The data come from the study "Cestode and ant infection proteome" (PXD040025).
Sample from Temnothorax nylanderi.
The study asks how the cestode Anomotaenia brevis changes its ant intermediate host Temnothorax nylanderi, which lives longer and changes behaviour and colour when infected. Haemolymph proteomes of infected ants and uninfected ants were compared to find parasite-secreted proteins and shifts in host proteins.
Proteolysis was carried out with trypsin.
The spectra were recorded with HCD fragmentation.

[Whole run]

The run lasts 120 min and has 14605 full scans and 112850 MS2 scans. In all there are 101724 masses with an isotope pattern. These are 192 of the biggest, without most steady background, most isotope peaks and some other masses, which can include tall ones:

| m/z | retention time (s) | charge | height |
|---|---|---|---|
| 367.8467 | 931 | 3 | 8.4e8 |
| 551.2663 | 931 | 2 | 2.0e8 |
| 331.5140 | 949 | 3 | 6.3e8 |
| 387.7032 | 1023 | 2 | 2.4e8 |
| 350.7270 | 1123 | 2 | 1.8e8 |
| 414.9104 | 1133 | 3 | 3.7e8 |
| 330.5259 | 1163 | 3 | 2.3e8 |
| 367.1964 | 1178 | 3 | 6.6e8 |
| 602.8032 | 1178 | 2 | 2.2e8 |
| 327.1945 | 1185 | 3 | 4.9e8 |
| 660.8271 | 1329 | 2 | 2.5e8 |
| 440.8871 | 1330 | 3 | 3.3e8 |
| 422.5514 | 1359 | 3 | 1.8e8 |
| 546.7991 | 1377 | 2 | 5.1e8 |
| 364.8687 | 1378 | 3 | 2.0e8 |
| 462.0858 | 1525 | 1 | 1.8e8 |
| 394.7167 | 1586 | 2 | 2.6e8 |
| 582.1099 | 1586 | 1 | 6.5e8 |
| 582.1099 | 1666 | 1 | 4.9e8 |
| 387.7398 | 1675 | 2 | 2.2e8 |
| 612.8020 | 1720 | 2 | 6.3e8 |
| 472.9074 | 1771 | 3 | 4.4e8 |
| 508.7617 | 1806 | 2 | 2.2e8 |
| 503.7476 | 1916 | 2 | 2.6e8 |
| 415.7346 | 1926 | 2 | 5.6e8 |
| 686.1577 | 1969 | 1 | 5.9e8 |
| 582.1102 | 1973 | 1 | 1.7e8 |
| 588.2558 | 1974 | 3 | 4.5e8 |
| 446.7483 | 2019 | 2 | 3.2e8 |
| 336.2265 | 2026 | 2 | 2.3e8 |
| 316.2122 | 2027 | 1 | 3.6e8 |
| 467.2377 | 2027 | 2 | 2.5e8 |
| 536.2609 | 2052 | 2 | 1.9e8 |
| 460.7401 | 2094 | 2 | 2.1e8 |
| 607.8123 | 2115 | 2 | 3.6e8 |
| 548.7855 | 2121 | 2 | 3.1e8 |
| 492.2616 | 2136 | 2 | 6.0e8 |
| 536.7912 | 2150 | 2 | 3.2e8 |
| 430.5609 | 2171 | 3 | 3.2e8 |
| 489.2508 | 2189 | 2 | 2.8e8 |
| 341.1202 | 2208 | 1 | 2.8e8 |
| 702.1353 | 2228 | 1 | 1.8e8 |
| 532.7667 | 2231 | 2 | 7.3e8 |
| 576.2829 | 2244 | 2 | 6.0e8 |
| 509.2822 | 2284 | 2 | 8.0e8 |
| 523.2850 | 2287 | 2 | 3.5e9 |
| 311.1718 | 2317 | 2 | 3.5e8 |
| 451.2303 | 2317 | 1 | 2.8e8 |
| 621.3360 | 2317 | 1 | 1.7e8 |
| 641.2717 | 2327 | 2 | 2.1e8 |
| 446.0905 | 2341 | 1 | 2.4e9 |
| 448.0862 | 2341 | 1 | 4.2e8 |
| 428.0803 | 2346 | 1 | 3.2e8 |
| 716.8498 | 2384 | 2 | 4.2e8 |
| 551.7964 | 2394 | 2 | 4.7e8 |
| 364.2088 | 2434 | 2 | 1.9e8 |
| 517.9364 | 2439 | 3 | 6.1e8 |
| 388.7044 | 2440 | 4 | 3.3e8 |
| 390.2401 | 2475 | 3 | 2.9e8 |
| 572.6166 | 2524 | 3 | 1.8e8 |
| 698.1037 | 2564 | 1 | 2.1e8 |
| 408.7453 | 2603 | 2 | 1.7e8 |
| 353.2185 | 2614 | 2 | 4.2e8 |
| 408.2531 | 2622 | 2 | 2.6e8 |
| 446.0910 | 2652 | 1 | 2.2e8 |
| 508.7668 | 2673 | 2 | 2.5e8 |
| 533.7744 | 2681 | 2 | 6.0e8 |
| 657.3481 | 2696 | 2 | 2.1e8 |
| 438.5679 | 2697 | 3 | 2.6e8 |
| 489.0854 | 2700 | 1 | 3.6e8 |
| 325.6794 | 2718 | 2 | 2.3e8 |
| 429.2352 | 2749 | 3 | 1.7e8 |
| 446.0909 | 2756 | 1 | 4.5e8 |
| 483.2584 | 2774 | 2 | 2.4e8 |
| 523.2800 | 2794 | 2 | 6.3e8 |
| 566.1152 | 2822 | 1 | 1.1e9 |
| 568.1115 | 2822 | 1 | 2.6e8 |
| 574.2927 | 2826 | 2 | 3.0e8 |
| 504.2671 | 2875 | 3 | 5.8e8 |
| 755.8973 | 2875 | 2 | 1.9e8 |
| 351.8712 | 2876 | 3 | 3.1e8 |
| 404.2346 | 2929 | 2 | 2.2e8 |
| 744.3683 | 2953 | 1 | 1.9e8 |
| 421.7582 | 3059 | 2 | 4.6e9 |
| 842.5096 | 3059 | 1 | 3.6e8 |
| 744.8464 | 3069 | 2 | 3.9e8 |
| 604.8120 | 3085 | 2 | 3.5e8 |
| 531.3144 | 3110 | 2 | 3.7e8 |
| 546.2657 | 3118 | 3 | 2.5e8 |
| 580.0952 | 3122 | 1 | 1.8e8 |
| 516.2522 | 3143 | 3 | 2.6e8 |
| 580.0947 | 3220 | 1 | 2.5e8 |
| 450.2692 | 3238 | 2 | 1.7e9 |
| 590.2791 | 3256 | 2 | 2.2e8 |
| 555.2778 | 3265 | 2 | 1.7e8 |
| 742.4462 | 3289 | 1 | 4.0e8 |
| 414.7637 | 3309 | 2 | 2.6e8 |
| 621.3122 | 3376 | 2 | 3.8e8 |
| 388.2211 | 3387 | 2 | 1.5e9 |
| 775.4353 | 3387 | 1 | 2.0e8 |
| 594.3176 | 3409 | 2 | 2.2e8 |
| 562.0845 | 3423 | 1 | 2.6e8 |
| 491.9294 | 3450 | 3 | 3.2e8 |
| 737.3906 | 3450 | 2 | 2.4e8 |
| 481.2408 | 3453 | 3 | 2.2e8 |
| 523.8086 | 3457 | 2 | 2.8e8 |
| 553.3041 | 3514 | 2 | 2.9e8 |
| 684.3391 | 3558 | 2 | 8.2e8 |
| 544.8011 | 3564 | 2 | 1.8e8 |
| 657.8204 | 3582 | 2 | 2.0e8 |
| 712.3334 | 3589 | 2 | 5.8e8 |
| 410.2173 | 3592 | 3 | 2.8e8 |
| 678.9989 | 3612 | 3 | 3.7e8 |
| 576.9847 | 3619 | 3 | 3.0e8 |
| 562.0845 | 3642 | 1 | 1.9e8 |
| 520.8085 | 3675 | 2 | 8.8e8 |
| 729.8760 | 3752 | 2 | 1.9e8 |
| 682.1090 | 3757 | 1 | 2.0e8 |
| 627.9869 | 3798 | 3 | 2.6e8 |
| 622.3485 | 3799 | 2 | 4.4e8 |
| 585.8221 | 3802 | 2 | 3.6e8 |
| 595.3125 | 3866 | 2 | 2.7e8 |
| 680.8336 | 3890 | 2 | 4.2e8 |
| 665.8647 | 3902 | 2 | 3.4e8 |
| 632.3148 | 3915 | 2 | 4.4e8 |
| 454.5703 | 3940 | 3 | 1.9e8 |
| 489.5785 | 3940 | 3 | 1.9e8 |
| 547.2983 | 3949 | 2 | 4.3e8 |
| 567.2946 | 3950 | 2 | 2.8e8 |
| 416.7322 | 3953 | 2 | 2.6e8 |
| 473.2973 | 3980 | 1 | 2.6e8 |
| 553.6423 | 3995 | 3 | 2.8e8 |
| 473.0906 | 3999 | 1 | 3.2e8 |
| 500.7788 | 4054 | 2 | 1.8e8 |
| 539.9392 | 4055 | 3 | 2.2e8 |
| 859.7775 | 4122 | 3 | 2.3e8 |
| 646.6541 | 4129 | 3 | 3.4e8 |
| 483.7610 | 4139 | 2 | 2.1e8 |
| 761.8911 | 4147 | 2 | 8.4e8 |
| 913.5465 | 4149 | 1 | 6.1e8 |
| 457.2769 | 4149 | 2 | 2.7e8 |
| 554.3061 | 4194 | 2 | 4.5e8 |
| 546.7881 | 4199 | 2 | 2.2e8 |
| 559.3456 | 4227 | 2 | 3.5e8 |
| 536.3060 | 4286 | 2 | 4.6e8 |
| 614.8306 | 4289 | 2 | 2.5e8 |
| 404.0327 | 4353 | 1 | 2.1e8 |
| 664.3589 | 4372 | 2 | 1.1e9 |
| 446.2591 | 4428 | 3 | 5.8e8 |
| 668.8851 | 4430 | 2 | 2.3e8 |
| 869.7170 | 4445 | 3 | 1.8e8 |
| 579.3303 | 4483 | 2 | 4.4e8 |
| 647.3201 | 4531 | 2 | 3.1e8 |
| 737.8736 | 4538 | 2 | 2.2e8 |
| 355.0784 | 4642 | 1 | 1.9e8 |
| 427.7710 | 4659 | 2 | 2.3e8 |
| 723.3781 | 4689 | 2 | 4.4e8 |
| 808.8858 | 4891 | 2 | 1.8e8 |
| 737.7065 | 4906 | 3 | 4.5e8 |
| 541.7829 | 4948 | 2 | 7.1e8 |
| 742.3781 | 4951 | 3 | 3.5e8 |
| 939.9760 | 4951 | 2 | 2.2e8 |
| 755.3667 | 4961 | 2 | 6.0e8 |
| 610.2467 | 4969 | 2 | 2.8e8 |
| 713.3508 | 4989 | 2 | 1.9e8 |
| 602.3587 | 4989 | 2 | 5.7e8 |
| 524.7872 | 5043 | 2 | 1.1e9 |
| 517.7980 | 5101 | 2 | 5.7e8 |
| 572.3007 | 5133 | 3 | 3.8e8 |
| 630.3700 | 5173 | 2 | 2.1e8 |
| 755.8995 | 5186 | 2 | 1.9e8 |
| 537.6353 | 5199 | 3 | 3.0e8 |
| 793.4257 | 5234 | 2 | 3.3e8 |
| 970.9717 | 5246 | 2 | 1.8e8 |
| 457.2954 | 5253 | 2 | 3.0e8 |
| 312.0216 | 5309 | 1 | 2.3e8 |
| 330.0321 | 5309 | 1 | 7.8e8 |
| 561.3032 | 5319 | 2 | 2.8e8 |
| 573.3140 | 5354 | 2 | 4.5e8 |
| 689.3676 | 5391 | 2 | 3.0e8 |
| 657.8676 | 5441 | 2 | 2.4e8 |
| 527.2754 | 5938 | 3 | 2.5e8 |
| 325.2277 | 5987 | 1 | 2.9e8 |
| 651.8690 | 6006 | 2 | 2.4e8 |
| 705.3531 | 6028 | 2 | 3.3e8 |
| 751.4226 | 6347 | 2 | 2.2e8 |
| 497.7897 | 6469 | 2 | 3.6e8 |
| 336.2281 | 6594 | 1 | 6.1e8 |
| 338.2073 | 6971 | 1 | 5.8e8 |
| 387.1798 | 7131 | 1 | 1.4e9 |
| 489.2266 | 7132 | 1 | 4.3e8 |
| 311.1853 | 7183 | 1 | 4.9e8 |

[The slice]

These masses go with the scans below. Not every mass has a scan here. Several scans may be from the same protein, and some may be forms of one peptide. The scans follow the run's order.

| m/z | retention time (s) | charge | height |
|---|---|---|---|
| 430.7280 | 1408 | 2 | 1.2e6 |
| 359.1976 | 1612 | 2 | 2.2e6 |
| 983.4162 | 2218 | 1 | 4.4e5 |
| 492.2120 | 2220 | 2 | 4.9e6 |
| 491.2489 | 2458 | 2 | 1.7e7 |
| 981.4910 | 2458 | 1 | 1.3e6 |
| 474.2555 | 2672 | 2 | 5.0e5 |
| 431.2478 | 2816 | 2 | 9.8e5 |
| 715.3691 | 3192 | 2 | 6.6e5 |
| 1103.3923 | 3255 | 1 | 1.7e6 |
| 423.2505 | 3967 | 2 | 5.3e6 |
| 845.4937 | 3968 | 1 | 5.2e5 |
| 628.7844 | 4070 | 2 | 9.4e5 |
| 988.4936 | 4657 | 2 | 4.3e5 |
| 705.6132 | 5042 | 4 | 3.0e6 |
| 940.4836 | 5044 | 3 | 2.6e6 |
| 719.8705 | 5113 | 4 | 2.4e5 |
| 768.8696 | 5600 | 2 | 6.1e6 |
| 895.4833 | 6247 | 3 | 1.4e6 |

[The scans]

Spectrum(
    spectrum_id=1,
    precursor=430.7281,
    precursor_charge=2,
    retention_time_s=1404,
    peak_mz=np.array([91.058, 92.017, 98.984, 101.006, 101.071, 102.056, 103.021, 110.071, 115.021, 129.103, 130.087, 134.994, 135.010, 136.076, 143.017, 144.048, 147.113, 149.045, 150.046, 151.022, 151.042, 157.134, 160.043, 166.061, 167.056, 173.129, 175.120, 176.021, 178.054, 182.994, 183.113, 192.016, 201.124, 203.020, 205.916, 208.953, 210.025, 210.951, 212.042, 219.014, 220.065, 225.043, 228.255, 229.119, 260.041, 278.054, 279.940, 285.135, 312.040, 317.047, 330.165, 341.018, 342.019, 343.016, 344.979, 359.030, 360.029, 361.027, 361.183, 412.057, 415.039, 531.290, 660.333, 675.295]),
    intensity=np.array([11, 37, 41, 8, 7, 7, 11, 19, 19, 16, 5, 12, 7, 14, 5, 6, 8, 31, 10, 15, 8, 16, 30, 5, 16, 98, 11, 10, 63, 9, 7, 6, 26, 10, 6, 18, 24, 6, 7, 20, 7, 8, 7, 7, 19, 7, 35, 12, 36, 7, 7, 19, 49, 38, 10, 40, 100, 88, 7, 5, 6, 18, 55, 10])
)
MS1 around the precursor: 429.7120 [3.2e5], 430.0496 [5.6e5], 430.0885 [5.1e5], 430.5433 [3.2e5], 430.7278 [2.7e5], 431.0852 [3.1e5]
Interpreted peaks: -
Putative peptide: no peptide assigned

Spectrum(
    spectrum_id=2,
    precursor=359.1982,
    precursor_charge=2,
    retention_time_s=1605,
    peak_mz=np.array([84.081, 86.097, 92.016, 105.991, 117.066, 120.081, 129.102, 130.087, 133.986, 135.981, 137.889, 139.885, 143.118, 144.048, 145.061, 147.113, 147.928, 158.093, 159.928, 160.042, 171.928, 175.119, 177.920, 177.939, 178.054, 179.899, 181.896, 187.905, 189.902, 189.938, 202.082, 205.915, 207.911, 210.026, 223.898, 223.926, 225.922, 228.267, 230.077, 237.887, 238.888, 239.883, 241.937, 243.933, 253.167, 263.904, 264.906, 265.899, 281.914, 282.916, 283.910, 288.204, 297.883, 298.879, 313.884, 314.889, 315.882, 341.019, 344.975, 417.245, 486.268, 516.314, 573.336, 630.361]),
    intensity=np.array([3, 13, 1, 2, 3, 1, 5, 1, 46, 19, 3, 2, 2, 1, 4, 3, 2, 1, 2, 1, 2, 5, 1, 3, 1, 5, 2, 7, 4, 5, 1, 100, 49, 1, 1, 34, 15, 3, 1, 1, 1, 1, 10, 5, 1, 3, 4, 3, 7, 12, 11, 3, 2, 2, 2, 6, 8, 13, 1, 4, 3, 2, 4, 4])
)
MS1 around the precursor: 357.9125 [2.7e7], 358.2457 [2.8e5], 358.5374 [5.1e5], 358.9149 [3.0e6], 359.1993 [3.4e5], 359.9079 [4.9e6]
Interpreted peaks: y1 +R = 175.119; y2 +L = 288.204; y3 +E = 417.245; y4 +V = 516.314; y5 +G = 573.336; y6 +G = 630.361; b2 +SG = 145.061; b3 +G = 202.082; y1-17 = 158.093; a2 = 117.066; imm. L/I = 86.097
Putative peptide: SGGVELR - 0.45; SGGVEIR - 0.45

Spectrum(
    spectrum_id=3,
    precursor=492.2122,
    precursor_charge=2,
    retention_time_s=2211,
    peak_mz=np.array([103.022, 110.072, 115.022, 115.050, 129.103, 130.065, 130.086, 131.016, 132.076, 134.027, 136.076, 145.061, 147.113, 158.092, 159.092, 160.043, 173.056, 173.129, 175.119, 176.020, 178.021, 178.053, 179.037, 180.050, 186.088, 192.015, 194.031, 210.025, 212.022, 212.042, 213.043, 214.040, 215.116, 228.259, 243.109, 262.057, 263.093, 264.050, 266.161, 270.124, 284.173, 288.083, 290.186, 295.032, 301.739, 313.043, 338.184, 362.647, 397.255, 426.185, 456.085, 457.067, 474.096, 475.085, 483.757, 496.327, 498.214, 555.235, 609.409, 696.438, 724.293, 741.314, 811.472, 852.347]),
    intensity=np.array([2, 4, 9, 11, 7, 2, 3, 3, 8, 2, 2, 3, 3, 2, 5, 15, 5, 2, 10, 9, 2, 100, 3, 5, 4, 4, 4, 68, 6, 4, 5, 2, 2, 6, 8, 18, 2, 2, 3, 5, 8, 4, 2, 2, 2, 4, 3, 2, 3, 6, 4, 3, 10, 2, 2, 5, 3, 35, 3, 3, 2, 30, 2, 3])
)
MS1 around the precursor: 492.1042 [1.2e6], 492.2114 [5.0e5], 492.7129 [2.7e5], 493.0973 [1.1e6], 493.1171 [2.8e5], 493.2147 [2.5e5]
Interpreted peaks: y1 +R = 175.119; y2 +Y = 338.184; y3 +C(+57.02) = 498.214; y4 +G = 555.235; y5 +W = 741.314; b2 +GG = 115.050; b3 +Q = 243.109; y1-17 = 158.092; y5-17 = 724.293; y5-17^2+ = 362.647; y6-17 = 852.347; a3 = 215.116; imm. Y = 136.076; imm. W = 159.092
Putative peptide: GGQWGC(+57.02)YR - 0.99
Probable co-eluting peptide: DGDSLVIHK, charge 2, m/z 492.26; its peaks: y1 = 147.113; b2 = 173.056; y2 = 284.173; b3 = 288.083; y3 = 397.255; y4 = 496.327; y5 = 609.409; y6 = 696.438; y7 = 811.472

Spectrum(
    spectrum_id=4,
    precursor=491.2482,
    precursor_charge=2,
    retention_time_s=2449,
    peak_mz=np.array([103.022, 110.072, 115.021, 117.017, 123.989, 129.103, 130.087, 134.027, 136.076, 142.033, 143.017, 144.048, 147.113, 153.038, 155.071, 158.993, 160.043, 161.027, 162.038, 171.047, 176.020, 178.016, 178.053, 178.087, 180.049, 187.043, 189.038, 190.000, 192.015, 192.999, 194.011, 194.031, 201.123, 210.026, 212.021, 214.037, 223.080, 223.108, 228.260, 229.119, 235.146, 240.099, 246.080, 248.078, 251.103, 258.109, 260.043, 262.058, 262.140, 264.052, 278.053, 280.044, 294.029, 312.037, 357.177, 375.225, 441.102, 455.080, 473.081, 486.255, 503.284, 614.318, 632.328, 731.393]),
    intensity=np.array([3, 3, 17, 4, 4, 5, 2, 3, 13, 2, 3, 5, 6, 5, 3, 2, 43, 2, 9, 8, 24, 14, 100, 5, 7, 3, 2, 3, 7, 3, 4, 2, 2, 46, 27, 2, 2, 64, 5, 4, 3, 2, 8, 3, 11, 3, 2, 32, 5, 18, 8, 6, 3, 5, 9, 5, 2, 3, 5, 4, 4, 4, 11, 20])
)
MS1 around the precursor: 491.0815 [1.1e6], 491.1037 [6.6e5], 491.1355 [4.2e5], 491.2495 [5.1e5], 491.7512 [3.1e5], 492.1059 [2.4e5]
Interpreted peaks: y1 +K = 147.113; y2 +D = 262.140; y3 +L = 375.225; y4 +Q = 503.284; y5 +E = 632.328; y6 +V = 731.393; b2 +SY = 251.103; y1-18 = 129.103; y1-17 = 130.087; y4-17 = 486.255; y5-18 = 614.318; a2 = 223.108; int(VEQ) = 357.177; imm. Y = 136.076
Putative peptide: SYVEQLDK - 0.99

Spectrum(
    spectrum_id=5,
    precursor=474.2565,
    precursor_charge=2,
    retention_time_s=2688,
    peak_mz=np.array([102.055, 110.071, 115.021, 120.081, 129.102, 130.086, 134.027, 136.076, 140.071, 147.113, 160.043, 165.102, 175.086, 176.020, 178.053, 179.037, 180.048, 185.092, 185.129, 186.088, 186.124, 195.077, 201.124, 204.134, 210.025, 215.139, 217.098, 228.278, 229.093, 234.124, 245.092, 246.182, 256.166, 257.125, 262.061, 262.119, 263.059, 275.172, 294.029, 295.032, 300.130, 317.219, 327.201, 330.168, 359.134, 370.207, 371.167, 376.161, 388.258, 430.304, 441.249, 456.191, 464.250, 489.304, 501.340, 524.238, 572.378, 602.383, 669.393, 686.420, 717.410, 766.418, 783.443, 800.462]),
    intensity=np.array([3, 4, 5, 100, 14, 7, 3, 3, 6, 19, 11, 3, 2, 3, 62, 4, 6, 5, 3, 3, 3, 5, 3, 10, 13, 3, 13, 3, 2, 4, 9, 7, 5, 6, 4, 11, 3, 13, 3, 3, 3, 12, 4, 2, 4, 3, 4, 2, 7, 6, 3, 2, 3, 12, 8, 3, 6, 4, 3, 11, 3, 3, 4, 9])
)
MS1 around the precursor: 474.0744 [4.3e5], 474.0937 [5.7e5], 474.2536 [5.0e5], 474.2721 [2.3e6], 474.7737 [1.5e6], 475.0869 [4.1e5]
Interpreted peaks: y1 +K = 147.113; y2 +G = 204.134; y3 +A = 275.172; y4 +L = 388.258; y5 +T = 489.304; y6 +L = 602.383; y7 +D = 717.410; y1-18 = 129.102; y1-17 = 130.086; y2-18 = 186.124; y8-18 = 800.462; a1 = 102.055
Putative peptide: ETDLTLAGK - 0.98
Probable co-eluting peptide: FNNAAIAVK, charge 2, m/z 474.27; its peaks: y2 = 246.182; b2 = 262.119; y3 = 317.219; b3 = 376.161; y4 = 430.304; y5 = 501.340; y6 = 572.378; y7 = 686.420

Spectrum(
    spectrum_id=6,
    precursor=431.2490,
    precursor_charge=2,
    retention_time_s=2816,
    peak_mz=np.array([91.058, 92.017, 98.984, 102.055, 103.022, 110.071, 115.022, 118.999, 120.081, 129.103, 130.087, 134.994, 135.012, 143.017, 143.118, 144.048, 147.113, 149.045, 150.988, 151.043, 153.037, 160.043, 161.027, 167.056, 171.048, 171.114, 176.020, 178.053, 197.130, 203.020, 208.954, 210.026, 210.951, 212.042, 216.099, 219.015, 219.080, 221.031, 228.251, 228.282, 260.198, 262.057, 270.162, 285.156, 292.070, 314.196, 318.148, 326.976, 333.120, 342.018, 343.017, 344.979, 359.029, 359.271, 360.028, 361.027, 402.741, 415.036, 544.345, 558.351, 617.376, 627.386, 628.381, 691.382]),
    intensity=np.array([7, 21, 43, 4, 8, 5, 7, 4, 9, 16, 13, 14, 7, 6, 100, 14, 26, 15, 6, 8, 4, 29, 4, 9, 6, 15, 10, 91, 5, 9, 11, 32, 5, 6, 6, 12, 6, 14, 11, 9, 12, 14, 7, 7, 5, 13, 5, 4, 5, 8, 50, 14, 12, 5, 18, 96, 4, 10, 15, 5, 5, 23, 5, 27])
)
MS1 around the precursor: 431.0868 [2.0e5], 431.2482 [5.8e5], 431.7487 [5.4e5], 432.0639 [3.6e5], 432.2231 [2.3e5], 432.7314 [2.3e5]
Interpreted peaks: y1 +K = 147.113; y2 +L = 260.198; y3 +V = 359.271; y5 +AN = 544.345; y6 +M(+15.99) = 691.382; y7^2+ +L = 402.741; b2 +GL = 171.114; b3 +M(+15.99) = 318.148; y1-18 = 129.103; y1-17 = 130.087; y6-64 = 627.386; a2 = 143.118; int(ANV) = 285.156
Putative peptide: GLM(+15.99)ANVLK - 0.99

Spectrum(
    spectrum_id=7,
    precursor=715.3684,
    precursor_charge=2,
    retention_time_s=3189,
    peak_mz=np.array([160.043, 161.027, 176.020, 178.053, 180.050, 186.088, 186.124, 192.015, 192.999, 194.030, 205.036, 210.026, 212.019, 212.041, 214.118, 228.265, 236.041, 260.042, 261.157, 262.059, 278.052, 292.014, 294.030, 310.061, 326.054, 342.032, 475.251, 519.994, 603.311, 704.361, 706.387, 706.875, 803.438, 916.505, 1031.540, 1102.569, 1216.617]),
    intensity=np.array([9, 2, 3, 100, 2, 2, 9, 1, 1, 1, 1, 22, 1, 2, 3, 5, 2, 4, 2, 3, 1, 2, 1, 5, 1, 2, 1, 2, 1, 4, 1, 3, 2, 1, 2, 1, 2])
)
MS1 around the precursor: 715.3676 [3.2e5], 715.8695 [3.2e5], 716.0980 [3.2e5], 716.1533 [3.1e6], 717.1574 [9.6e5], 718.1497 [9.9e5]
Interpreted peaks: y2 +NK = 261.157; y4 +DV = 475.251; y5 +Q = 603.311; y6 +T = 704.361; y7 +V = 803.438; y8 +I = 916.505; y9 +D = 1031.540; y10 +A = 1102.569; y11 +N = 1216.617; b2 +NV = 214.118; a2 = 186.124
Putative peptide: NVNADIVTQDVNK - 0.90

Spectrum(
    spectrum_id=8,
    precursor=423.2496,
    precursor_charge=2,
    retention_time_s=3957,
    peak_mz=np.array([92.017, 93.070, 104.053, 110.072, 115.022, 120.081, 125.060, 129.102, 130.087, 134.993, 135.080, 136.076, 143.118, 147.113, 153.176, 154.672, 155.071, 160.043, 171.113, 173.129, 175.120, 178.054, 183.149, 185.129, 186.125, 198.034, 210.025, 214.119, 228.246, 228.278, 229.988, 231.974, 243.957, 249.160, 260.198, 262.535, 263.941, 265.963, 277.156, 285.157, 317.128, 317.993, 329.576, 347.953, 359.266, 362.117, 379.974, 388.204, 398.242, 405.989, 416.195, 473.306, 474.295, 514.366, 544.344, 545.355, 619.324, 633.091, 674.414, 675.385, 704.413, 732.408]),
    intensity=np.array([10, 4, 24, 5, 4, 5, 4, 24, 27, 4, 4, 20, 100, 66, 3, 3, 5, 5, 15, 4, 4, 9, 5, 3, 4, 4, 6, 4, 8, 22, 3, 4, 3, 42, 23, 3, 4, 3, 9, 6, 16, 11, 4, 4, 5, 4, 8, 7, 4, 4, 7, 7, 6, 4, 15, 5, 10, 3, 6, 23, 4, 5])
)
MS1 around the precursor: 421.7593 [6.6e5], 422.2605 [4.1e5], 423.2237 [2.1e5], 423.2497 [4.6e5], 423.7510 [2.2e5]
Against scan 6, the neutral mass is about 16.00 Da lighter. Shared peaks include scan 6's b2, y1, y2, y3 and y5. Moved by the same mass: scan 6's y6 to 675.385.
Interpreted peaks: y1 +K = 147.113; y2 +L = 260.198; y3 +V = 359.266; y4 +N = 473.306; y5 +A = 544.344; y6 +M = 675.385; b2 +GL = 171.113; y1-18 = 129.102; y1-17 = 130.087; a2 = 143.118; int(NV-28) = 186.125; int(NV) = 214.119; int(ANV) = 285.157; int(MAN) = 317.128; int(ANVL) = 398.242; int(MANV) = 416.195; imm. M = 104.053
Putative peptide: GLMANVLK - 0.99

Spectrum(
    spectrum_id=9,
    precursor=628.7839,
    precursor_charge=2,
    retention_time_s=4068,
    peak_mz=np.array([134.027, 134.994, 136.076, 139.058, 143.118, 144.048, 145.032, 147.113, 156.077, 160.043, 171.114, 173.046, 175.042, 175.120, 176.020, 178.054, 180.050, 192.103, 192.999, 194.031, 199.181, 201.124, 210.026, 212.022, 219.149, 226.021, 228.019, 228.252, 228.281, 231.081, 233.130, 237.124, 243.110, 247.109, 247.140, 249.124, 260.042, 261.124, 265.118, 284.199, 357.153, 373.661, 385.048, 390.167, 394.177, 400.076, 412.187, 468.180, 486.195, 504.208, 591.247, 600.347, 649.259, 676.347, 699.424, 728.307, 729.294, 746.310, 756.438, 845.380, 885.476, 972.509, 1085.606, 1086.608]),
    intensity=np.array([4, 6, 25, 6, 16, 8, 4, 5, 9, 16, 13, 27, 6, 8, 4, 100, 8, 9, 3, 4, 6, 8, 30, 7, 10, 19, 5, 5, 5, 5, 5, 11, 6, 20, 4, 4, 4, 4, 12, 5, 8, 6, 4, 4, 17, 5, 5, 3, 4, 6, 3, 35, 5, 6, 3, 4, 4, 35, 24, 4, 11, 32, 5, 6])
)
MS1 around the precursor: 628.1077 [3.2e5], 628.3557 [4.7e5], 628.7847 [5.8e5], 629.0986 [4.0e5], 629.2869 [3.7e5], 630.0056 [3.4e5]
Interpreted peaks: y1 +H = 156.077; y2 +S = 243.110; y3 +N = 357.153; y4 +E = 486.195; y5 +Y = 649.259; y6 +P = 746.310; y6^2+ = 373.661; y7 +V = 845.380; b2 +YT = 265.118; b3 +F = 412.187; y4-18 = 468.180; y6-18 = 728.307; b2-18 = 247.109; b3-18 = 394.177; a2 = 237.124; int(PYE) = 390.167; int(PYEN) = 504.208; imm. Y = 136.076
Putative peptide: YTFVPYENSH - 0.99

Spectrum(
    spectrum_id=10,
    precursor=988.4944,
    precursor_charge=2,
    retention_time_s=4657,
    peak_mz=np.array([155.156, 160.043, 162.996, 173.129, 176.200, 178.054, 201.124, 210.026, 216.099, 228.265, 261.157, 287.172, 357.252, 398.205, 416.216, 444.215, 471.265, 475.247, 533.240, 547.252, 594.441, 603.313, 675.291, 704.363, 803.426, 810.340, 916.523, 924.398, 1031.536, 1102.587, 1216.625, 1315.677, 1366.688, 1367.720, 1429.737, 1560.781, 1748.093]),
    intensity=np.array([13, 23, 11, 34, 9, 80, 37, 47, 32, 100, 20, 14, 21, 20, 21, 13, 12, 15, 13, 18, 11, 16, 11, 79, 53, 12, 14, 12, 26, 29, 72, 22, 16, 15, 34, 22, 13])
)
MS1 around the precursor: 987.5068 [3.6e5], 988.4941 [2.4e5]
Compared with scan 7, this peptide measures about 546.25 Da heavier. Shared peaks include scan 7's y4, y5, y6, y7, y8, y9, y10 and y11.
Interpreted peaks: y2 +NK = 261.157; y4 +DV = 475.247; y5 +Q = 603.313; y6 +T = 704.363; y7 +V = 803.426; y8 +I = 916.523; y9 +D = 1031.536; y10 +A = 1102.587; y11 +N = 1216.625; y12 +V = 1315.677; y13 +N = 1429.737; y14 +M = 1560.781; b2 +SL = 201.124; b4 +SQ = 416.216; b5 +M = 547.252; b4-18 = 398.205; a2 = 173.129; int(SQ) = 216.099; int(VTQD) = 444.215
Putative peptide: SLSQMNVNADIVTQDVNK - 0.99

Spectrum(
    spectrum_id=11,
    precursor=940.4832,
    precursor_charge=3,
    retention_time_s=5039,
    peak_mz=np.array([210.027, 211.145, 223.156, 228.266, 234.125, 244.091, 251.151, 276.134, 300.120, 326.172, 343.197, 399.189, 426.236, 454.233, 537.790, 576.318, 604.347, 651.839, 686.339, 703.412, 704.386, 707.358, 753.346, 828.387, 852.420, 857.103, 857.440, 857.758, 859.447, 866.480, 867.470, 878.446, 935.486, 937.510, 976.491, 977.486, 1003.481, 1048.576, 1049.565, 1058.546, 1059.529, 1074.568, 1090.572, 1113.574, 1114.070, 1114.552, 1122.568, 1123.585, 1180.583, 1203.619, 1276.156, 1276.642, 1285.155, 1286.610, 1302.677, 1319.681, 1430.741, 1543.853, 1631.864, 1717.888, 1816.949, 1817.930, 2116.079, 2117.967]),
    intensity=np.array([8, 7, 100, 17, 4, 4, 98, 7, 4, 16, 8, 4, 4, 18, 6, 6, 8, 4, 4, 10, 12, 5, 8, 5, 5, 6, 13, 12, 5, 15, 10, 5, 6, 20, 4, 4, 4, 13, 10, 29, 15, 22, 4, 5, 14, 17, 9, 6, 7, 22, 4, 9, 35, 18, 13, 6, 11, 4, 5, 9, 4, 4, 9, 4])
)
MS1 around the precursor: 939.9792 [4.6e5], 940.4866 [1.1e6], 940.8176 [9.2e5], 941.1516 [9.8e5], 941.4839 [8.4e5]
Interpreted peaks: y5 = 604.347; y6 +V = 703.412; y7 +Y = 866.480; y8 +A = 937.510; y9 +H = 1074.568; y9^2+ = 537.790; y10 +E = 1203.619; y11 +V = 1302.677; y11^2+ = 651.839; y12 +Q = 1430.741; y13 +L = 1543.853; y15 +SS = 1717.888; y15^2+ = 859.447; y16 +V = 1816.949; y19 +PSD = 2116.079; y19^2+ = 1058.546; y20^2+ +Q = 1122.568; y23^2+ +PLD = 1285.155; y23^3+ = 857.103; b2 +HL = 251.151; b5 +PLD = 576.318; b6 +Q = 704.386; b9 +PSD = 1003.481; b12 +VSS = 1276.642; b18^2+ = 977.486; y6-18^2+ = 343.197; y12-17^2+ = 707.358; y20-18^2+ = 1113.574; y20-17^2+ = 1114.070; y23-18^2+ = 1276.156; b13-18^2+ = 686.339; a2 = 223.156; int(LP) = 211.145; int(DQ) = 244.091; int(PSD) = 300.120; int(PLD) = 326.172; int(PSDV) = 399.189; int(PLDQ) = 454.233; y23^3+ isotope = 857.440
Putative peptide: HLPLDQPSDVSSLQVEHAYVNTLTR - 0.98

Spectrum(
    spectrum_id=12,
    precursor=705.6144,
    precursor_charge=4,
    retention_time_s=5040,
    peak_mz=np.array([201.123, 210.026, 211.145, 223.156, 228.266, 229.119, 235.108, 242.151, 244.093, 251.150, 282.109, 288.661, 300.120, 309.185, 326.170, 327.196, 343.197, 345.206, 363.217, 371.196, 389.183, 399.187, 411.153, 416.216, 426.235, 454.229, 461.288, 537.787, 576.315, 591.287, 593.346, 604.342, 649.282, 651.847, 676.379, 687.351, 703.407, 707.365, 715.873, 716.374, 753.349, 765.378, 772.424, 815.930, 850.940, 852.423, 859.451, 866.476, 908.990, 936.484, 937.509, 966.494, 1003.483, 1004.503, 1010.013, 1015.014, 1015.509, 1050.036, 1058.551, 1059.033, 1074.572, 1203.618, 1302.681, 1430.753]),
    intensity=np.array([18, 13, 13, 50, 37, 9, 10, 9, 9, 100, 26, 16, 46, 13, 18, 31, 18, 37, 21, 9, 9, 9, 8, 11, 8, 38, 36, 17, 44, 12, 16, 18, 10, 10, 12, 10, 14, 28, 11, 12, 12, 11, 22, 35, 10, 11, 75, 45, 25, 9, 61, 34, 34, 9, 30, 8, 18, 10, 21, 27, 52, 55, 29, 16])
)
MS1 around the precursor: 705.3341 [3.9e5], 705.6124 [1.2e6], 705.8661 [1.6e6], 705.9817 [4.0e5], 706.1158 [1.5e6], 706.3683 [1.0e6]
Same neutral mass as scan 11, in a different charge state and at about the same time. Recurring here: that scan's y9, y9^2+, y10, y11, y11^2+, y12, y15^2+ and y19^2+.
Interpreted peaks: y5 = 604.342; y6 +V = 703.407; y7 +Y = 866.476; y8 +A = 937.509; y9 +H = 1074.572; y9^2+ = 537.787; y10 +E = 1203.618; y11 +V = 1302.681; y11^2+ = 651.847; y12 +Q = 1430.753; y12^2+ = 715.873; y13^2+ +L = 772.424; y14^2+ +S = 815.930; y15^2+ +S = 859.451; y16^2+ +V = 908.990; y17^2+ +D = 966.494; y18^2+ +S = 1010.013; y19^2+ +P = 1058.551; b2 +HL = 251.150; b4 +PL = 461.288; b5 +D = 576.315; b5^2+ = 288.661; b9 = 1003.483; b19^2+ = 1059.033; y6-18^2+ = 343.197; y12-17^2+ = 707.365; y15-17^2+ = 850.940; y19-17^2+ = 1050.036; b6-17 = 687.351; a2 = 223.156; int(SL) = 201.123; int(LP) = 211.145; int(LD) = 229.119; int(AY) = 235.108; int(LQ) = 242.151; int(DQ) = 244.093; int(PSD-18) = 282.109; int(PSD) = 300.120; int(PLD) = 326.170; int(PSDV) = 399.187; int(SSLQ) = 416.216; int(PLDQ) = 454.229; y12^2+ isotope = 716.374
Putative peptide: HLPLDQPSDVSSLQVEHAYVNTLTR - 0.99

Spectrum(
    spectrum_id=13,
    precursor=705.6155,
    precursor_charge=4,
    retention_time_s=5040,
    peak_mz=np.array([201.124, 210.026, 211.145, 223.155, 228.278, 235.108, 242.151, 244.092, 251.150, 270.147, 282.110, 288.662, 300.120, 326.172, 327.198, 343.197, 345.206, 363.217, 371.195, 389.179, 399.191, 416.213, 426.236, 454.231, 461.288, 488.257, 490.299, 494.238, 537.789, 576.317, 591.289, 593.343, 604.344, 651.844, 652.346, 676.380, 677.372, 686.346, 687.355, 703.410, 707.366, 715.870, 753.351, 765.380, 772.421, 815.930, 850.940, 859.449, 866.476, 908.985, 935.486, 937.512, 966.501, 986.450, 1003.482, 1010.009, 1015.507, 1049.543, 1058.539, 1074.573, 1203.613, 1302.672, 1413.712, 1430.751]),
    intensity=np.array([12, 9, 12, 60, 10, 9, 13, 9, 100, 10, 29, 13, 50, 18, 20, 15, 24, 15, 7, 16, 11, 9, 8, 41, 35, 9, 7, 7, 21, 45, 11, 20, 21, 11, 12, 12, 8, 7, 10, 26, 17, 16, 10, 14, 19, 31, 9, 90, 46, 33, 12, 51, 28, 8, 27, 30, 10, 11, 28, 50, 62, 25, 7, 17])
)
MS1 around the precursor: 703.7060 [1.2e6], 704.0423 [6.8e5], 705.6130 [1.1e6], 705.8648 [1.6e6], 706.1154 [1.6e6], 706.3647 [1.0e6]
The same precursor as scan 12 and at about the same time. Recurring here: that scan's y12^2+, y13^2+, y14^2+, y15^2+, y16^2+, y17^2+, y18^2+ and y19^2+.
Interpreted peaks: y4 = 490.299; y5 +N = 604.344; y6 +V = 703.410; y7 +Y = 866.476; y8 +A = 937.512; y9 +H = 1074.573; y9^2+ = 537.789; y10 +E = 1203.613; y11 +V = 1302.672; y11^2+ = 651.844; y12 +Q = 1430.751; y12^2+ = 715.870; y13^2+ +L = 772.421; y14^2+ +S = 815.930; y15^2+ +S = 859.449; y16^2+ +V = 908.985; y17^2+ +D = 966.501; y18^2+ +S = 1010.009; y19^2+ +P = 1058.539; b2 +HL = 251.150; b4 +PL = 461.288; b5 +D = 576.317; b5^2+ = 288.662; b9 = 1003.482; y12-17 = 1413.712; y12-17^2+ = 707.366; y15-17^2+ = 850.940; y19-18^2+ = 1049.543; b6-17 = 687.355; b9-17 = 986.450; b13-18^2+ = 686.346; a2 = 223.155; int(SL) = 201.124; int(LP) = 211.145; int(AY) = 235.108; int(LQ) = 242.151; int(DQ) = 244.092; int(PSD-18) = 282.110; int(PSD) = 300.120; int(PLD) = 326.172; int(PSDV) = 399.191; int(SSLQ) = 416.213; int(PLDQ) = 454.231; int(QVEH) = 494.238; y11^2+ isotope = 652.346
Putative peptide: HLPLDQPSDVSSLQVEHAYVNTLTR - 0.99

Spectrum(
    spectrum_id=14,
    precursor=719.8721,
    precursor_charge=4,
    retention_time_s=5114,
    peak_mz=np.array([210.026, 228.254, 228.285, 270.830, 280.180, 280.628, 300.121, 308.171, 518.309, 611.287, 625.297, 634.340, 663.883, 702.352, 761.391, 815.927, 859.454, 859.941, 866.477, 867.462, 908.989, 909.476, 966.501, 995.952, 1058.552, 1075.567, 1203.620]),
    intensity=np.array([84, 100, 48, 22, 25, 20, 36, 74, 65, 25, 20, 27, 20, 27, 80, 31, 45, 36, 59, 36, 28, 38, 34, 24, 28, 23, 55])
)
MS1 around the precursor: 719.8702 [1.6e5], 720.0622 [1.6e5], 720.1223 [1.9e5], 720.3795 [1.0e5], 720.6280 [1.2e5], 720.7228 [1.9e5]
Interpreted peaks: y7 = 866.477; y10 +EHA = 1203.620; y14^2+ = 815.927; y15^2+ +S = 859.454; y16^2+ +V = 908.989; y17^2+ +D = 966.501; y19^2+ +PS = 1058.552; b2 +(+57.02)-HL = 308.171; b4 +PL = 518.309; b6 +DQ = 761.391; a2 = 280.180; int(PSD) = 300.121
Putative peptide: (+57.02)-HLPLDQPSDVSSLQVEHAYVNTLTR - 0.25; H(+57.02)LPLDQPSDVSSLQVEHAYVNTLTR - 0.15

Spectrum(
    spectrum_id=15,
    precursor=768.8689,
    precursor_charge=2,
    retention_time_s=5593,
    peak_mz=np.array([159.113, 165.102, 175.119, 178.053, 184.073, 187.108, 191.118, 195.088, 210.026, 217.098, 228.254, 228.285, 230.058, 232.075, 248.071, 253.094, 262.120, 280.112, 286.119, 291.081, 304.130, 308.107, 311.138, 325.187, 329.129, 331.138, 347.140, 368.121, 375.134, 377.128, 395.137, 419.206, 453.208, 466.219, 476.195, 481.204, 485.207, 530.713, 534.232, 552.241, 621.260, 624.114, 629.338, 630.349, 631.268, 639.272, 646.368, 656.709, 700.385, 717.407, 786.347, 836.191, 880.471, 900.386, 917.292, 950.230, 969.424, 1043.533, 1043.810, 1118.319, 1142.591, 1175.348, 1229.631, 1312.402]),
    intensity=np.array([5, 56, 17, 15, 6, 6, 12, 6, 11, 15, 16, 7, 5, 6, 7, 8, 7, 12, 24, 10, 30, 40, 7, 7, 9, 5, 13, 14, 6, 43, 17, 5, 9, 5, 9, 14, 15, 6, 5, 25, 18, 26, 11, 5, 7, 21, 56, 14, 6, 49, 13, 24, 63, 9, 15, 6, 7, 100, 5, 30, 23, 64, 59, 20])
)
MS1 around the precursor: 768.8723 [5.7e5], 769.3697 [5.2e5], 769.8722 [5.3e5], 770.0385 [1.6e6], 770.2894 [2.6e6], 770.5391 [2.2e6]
Interpreted peaks: y1 +R = 175.119; y5 = 646.368; y6 +A = 717.407; y7 +Y = 880.471; y8 +Y = 1043.533; y9 +V = 1142.591; y10 +S = 1229.631; b2 +FC(+57.02) = 308.107; b3 +S = 395.137; y3-17 = 419.206; y5-17 = 629.338; y6-17 = 700.385; b3-18 = 377.128; b4-18 = 476.195; a2 = 280.112; int(SV-28) = 159.113; int(SV) = 187.108; int(C(+57.02)S-18) = 230.058; int(C(+57.02)S) = 248.071; int(NF) = 262.120; int(PLN) = 325.187; int(C(+57.02)SV-18) = 329.129; int(C(+57.02)SV) = 347.140
Putative peptide: FC(+57.02)SVYYAPLNFR - 0.99

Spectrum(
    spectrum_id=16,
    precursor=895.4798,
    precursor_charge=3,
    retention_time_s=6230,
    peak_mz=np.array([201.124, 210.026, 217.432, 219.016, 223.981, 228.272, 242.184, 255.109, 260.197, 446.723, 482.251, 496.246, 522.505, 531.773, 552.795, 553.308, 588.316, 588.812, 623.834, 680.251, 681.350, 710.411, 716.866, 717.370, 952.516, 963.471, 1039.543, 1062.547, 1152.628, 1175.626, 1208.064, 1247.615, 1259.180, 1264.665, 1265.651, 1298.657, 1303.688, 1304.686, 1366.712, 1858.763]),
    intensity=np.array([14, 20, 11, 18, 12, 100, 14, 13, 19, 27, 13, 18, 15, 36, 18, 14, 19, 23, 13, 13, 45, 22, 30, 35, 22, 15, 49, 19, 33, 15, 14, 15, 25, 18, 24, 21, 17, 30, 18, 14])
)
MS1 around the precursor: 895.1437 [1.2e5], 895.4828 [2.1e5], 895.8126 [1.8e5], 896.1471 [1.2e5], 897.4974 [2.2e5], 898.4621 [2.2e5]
Interpreted peaks: y2 +LK = 260.197; y6 = 710.411; y8 +NQ = 952.516; y9 +S = 1039.543; y10 +L = 1152.628; b9 = 963.471; b10 +V = 1062.547; b10^2+ = 531.773; b11 +I = 1175.626; b11^2+ = 588.316; b12^2+ +A = 623.834; b14^2+ +AD = 716.866; b11^2+ isotope = 588.812; b14^2+ isotope = 717.370
Putative peptide: APPAQDVHFVIAADVLSNQSYTVLK picked at isotope +1 - 0.90

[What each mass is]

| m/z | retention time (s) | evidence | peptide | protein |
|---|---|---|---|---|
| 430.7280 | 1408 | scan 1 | unlabelled | - |
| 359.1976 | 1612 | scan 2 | SGGVELR (I or L uncertain) | Fatty acid synthase (A0A6J1PYK4) |
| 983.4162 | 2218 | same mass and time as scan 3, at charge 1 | GGQWGC(+57.02)YR | Fatty acid synthase (A0A6J1PYK4) |
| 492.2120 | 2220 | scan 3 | GGQWGC(+57.02)YR | Fatty acid synthase (A0A6J1PYK4) |
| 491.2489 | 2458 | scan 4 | SYVEQLDK | Fatty acid synthase (A0A6J1PYK4) |
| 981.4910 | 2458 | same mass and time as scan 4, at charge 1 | SYVEQLDK | Fatty acid synthase (A0A6J1PYK4) |
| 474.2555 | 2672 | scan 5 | ETDLTLAGK | Fatty acid synthase (A0A6J1PYK4) |
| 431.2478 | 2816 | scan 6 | GLM(+15.99)ANVLK | Fatty acid synthase (A0A6J1PYK4) |
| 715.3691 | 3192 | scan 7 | NVNADIVTQDVNK | Fatty acid synthase (A0A6J1PYK4) |
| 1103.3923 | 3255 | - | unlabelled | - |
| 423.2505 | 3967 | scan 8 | GLMANVLK | Fatty acid synthase (A0A6J1PYK4) |
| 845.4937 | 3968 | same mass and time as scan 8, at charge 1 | GLMANVLK | Fatty acid synthase (A0A6J1PYK4) |
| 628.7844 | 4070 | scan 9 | YTFVPYENSH | Fatty acid synthase (A0A6J1PYK4) |
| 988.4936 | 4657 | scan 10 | SLSQMNVNADIVTQDVNK | Fatty acid synthase (A0A6J1PYK4) |
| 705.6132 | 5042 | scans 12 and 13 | HLPLDQPSDVSSLQVEHAYVNTLTR | Fatty acid synthase (A0A6J1PYK4) |
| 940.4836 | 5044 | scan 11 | HLPLDQPSDVSSLQVEHAYVNTLTR | Fatty acid synthase (A0A6J1PYK4) |
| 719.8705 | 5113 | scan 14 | (+57.02)-HLPLDQPSDVSSLQVEHAYVNTLTR (only a guess) | Fatty acid synthase (A0A6J1PYK4), if the peptide is right |
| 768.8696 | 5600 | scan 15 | FC(+57.02)SVYYAPLNFR | Fatty acid synthase (A0A6J1PYK4) |
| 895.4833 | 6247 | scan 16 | APPAQDVHFVIAADVLSNQSYTVLK picked at isotope +1 | Fatty acid synthase (A0A6J1PYK4) |

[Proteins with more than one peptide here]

- Scans 2, 3, 4, 5, 6, 7, 8, 9, 10, 11, 12, 13, 15 and 16: 11 peptides of Fatty acid synthase (LOC112456262, A0A6J1PYK4, Temnothorax curvispinosus). These scans cover residues 1114-1120, 1142-1151, 1228-1270, 1299-1307, 1407-1455 and 1481-1492 of its 2414 residues. Scan 14 may belong here too.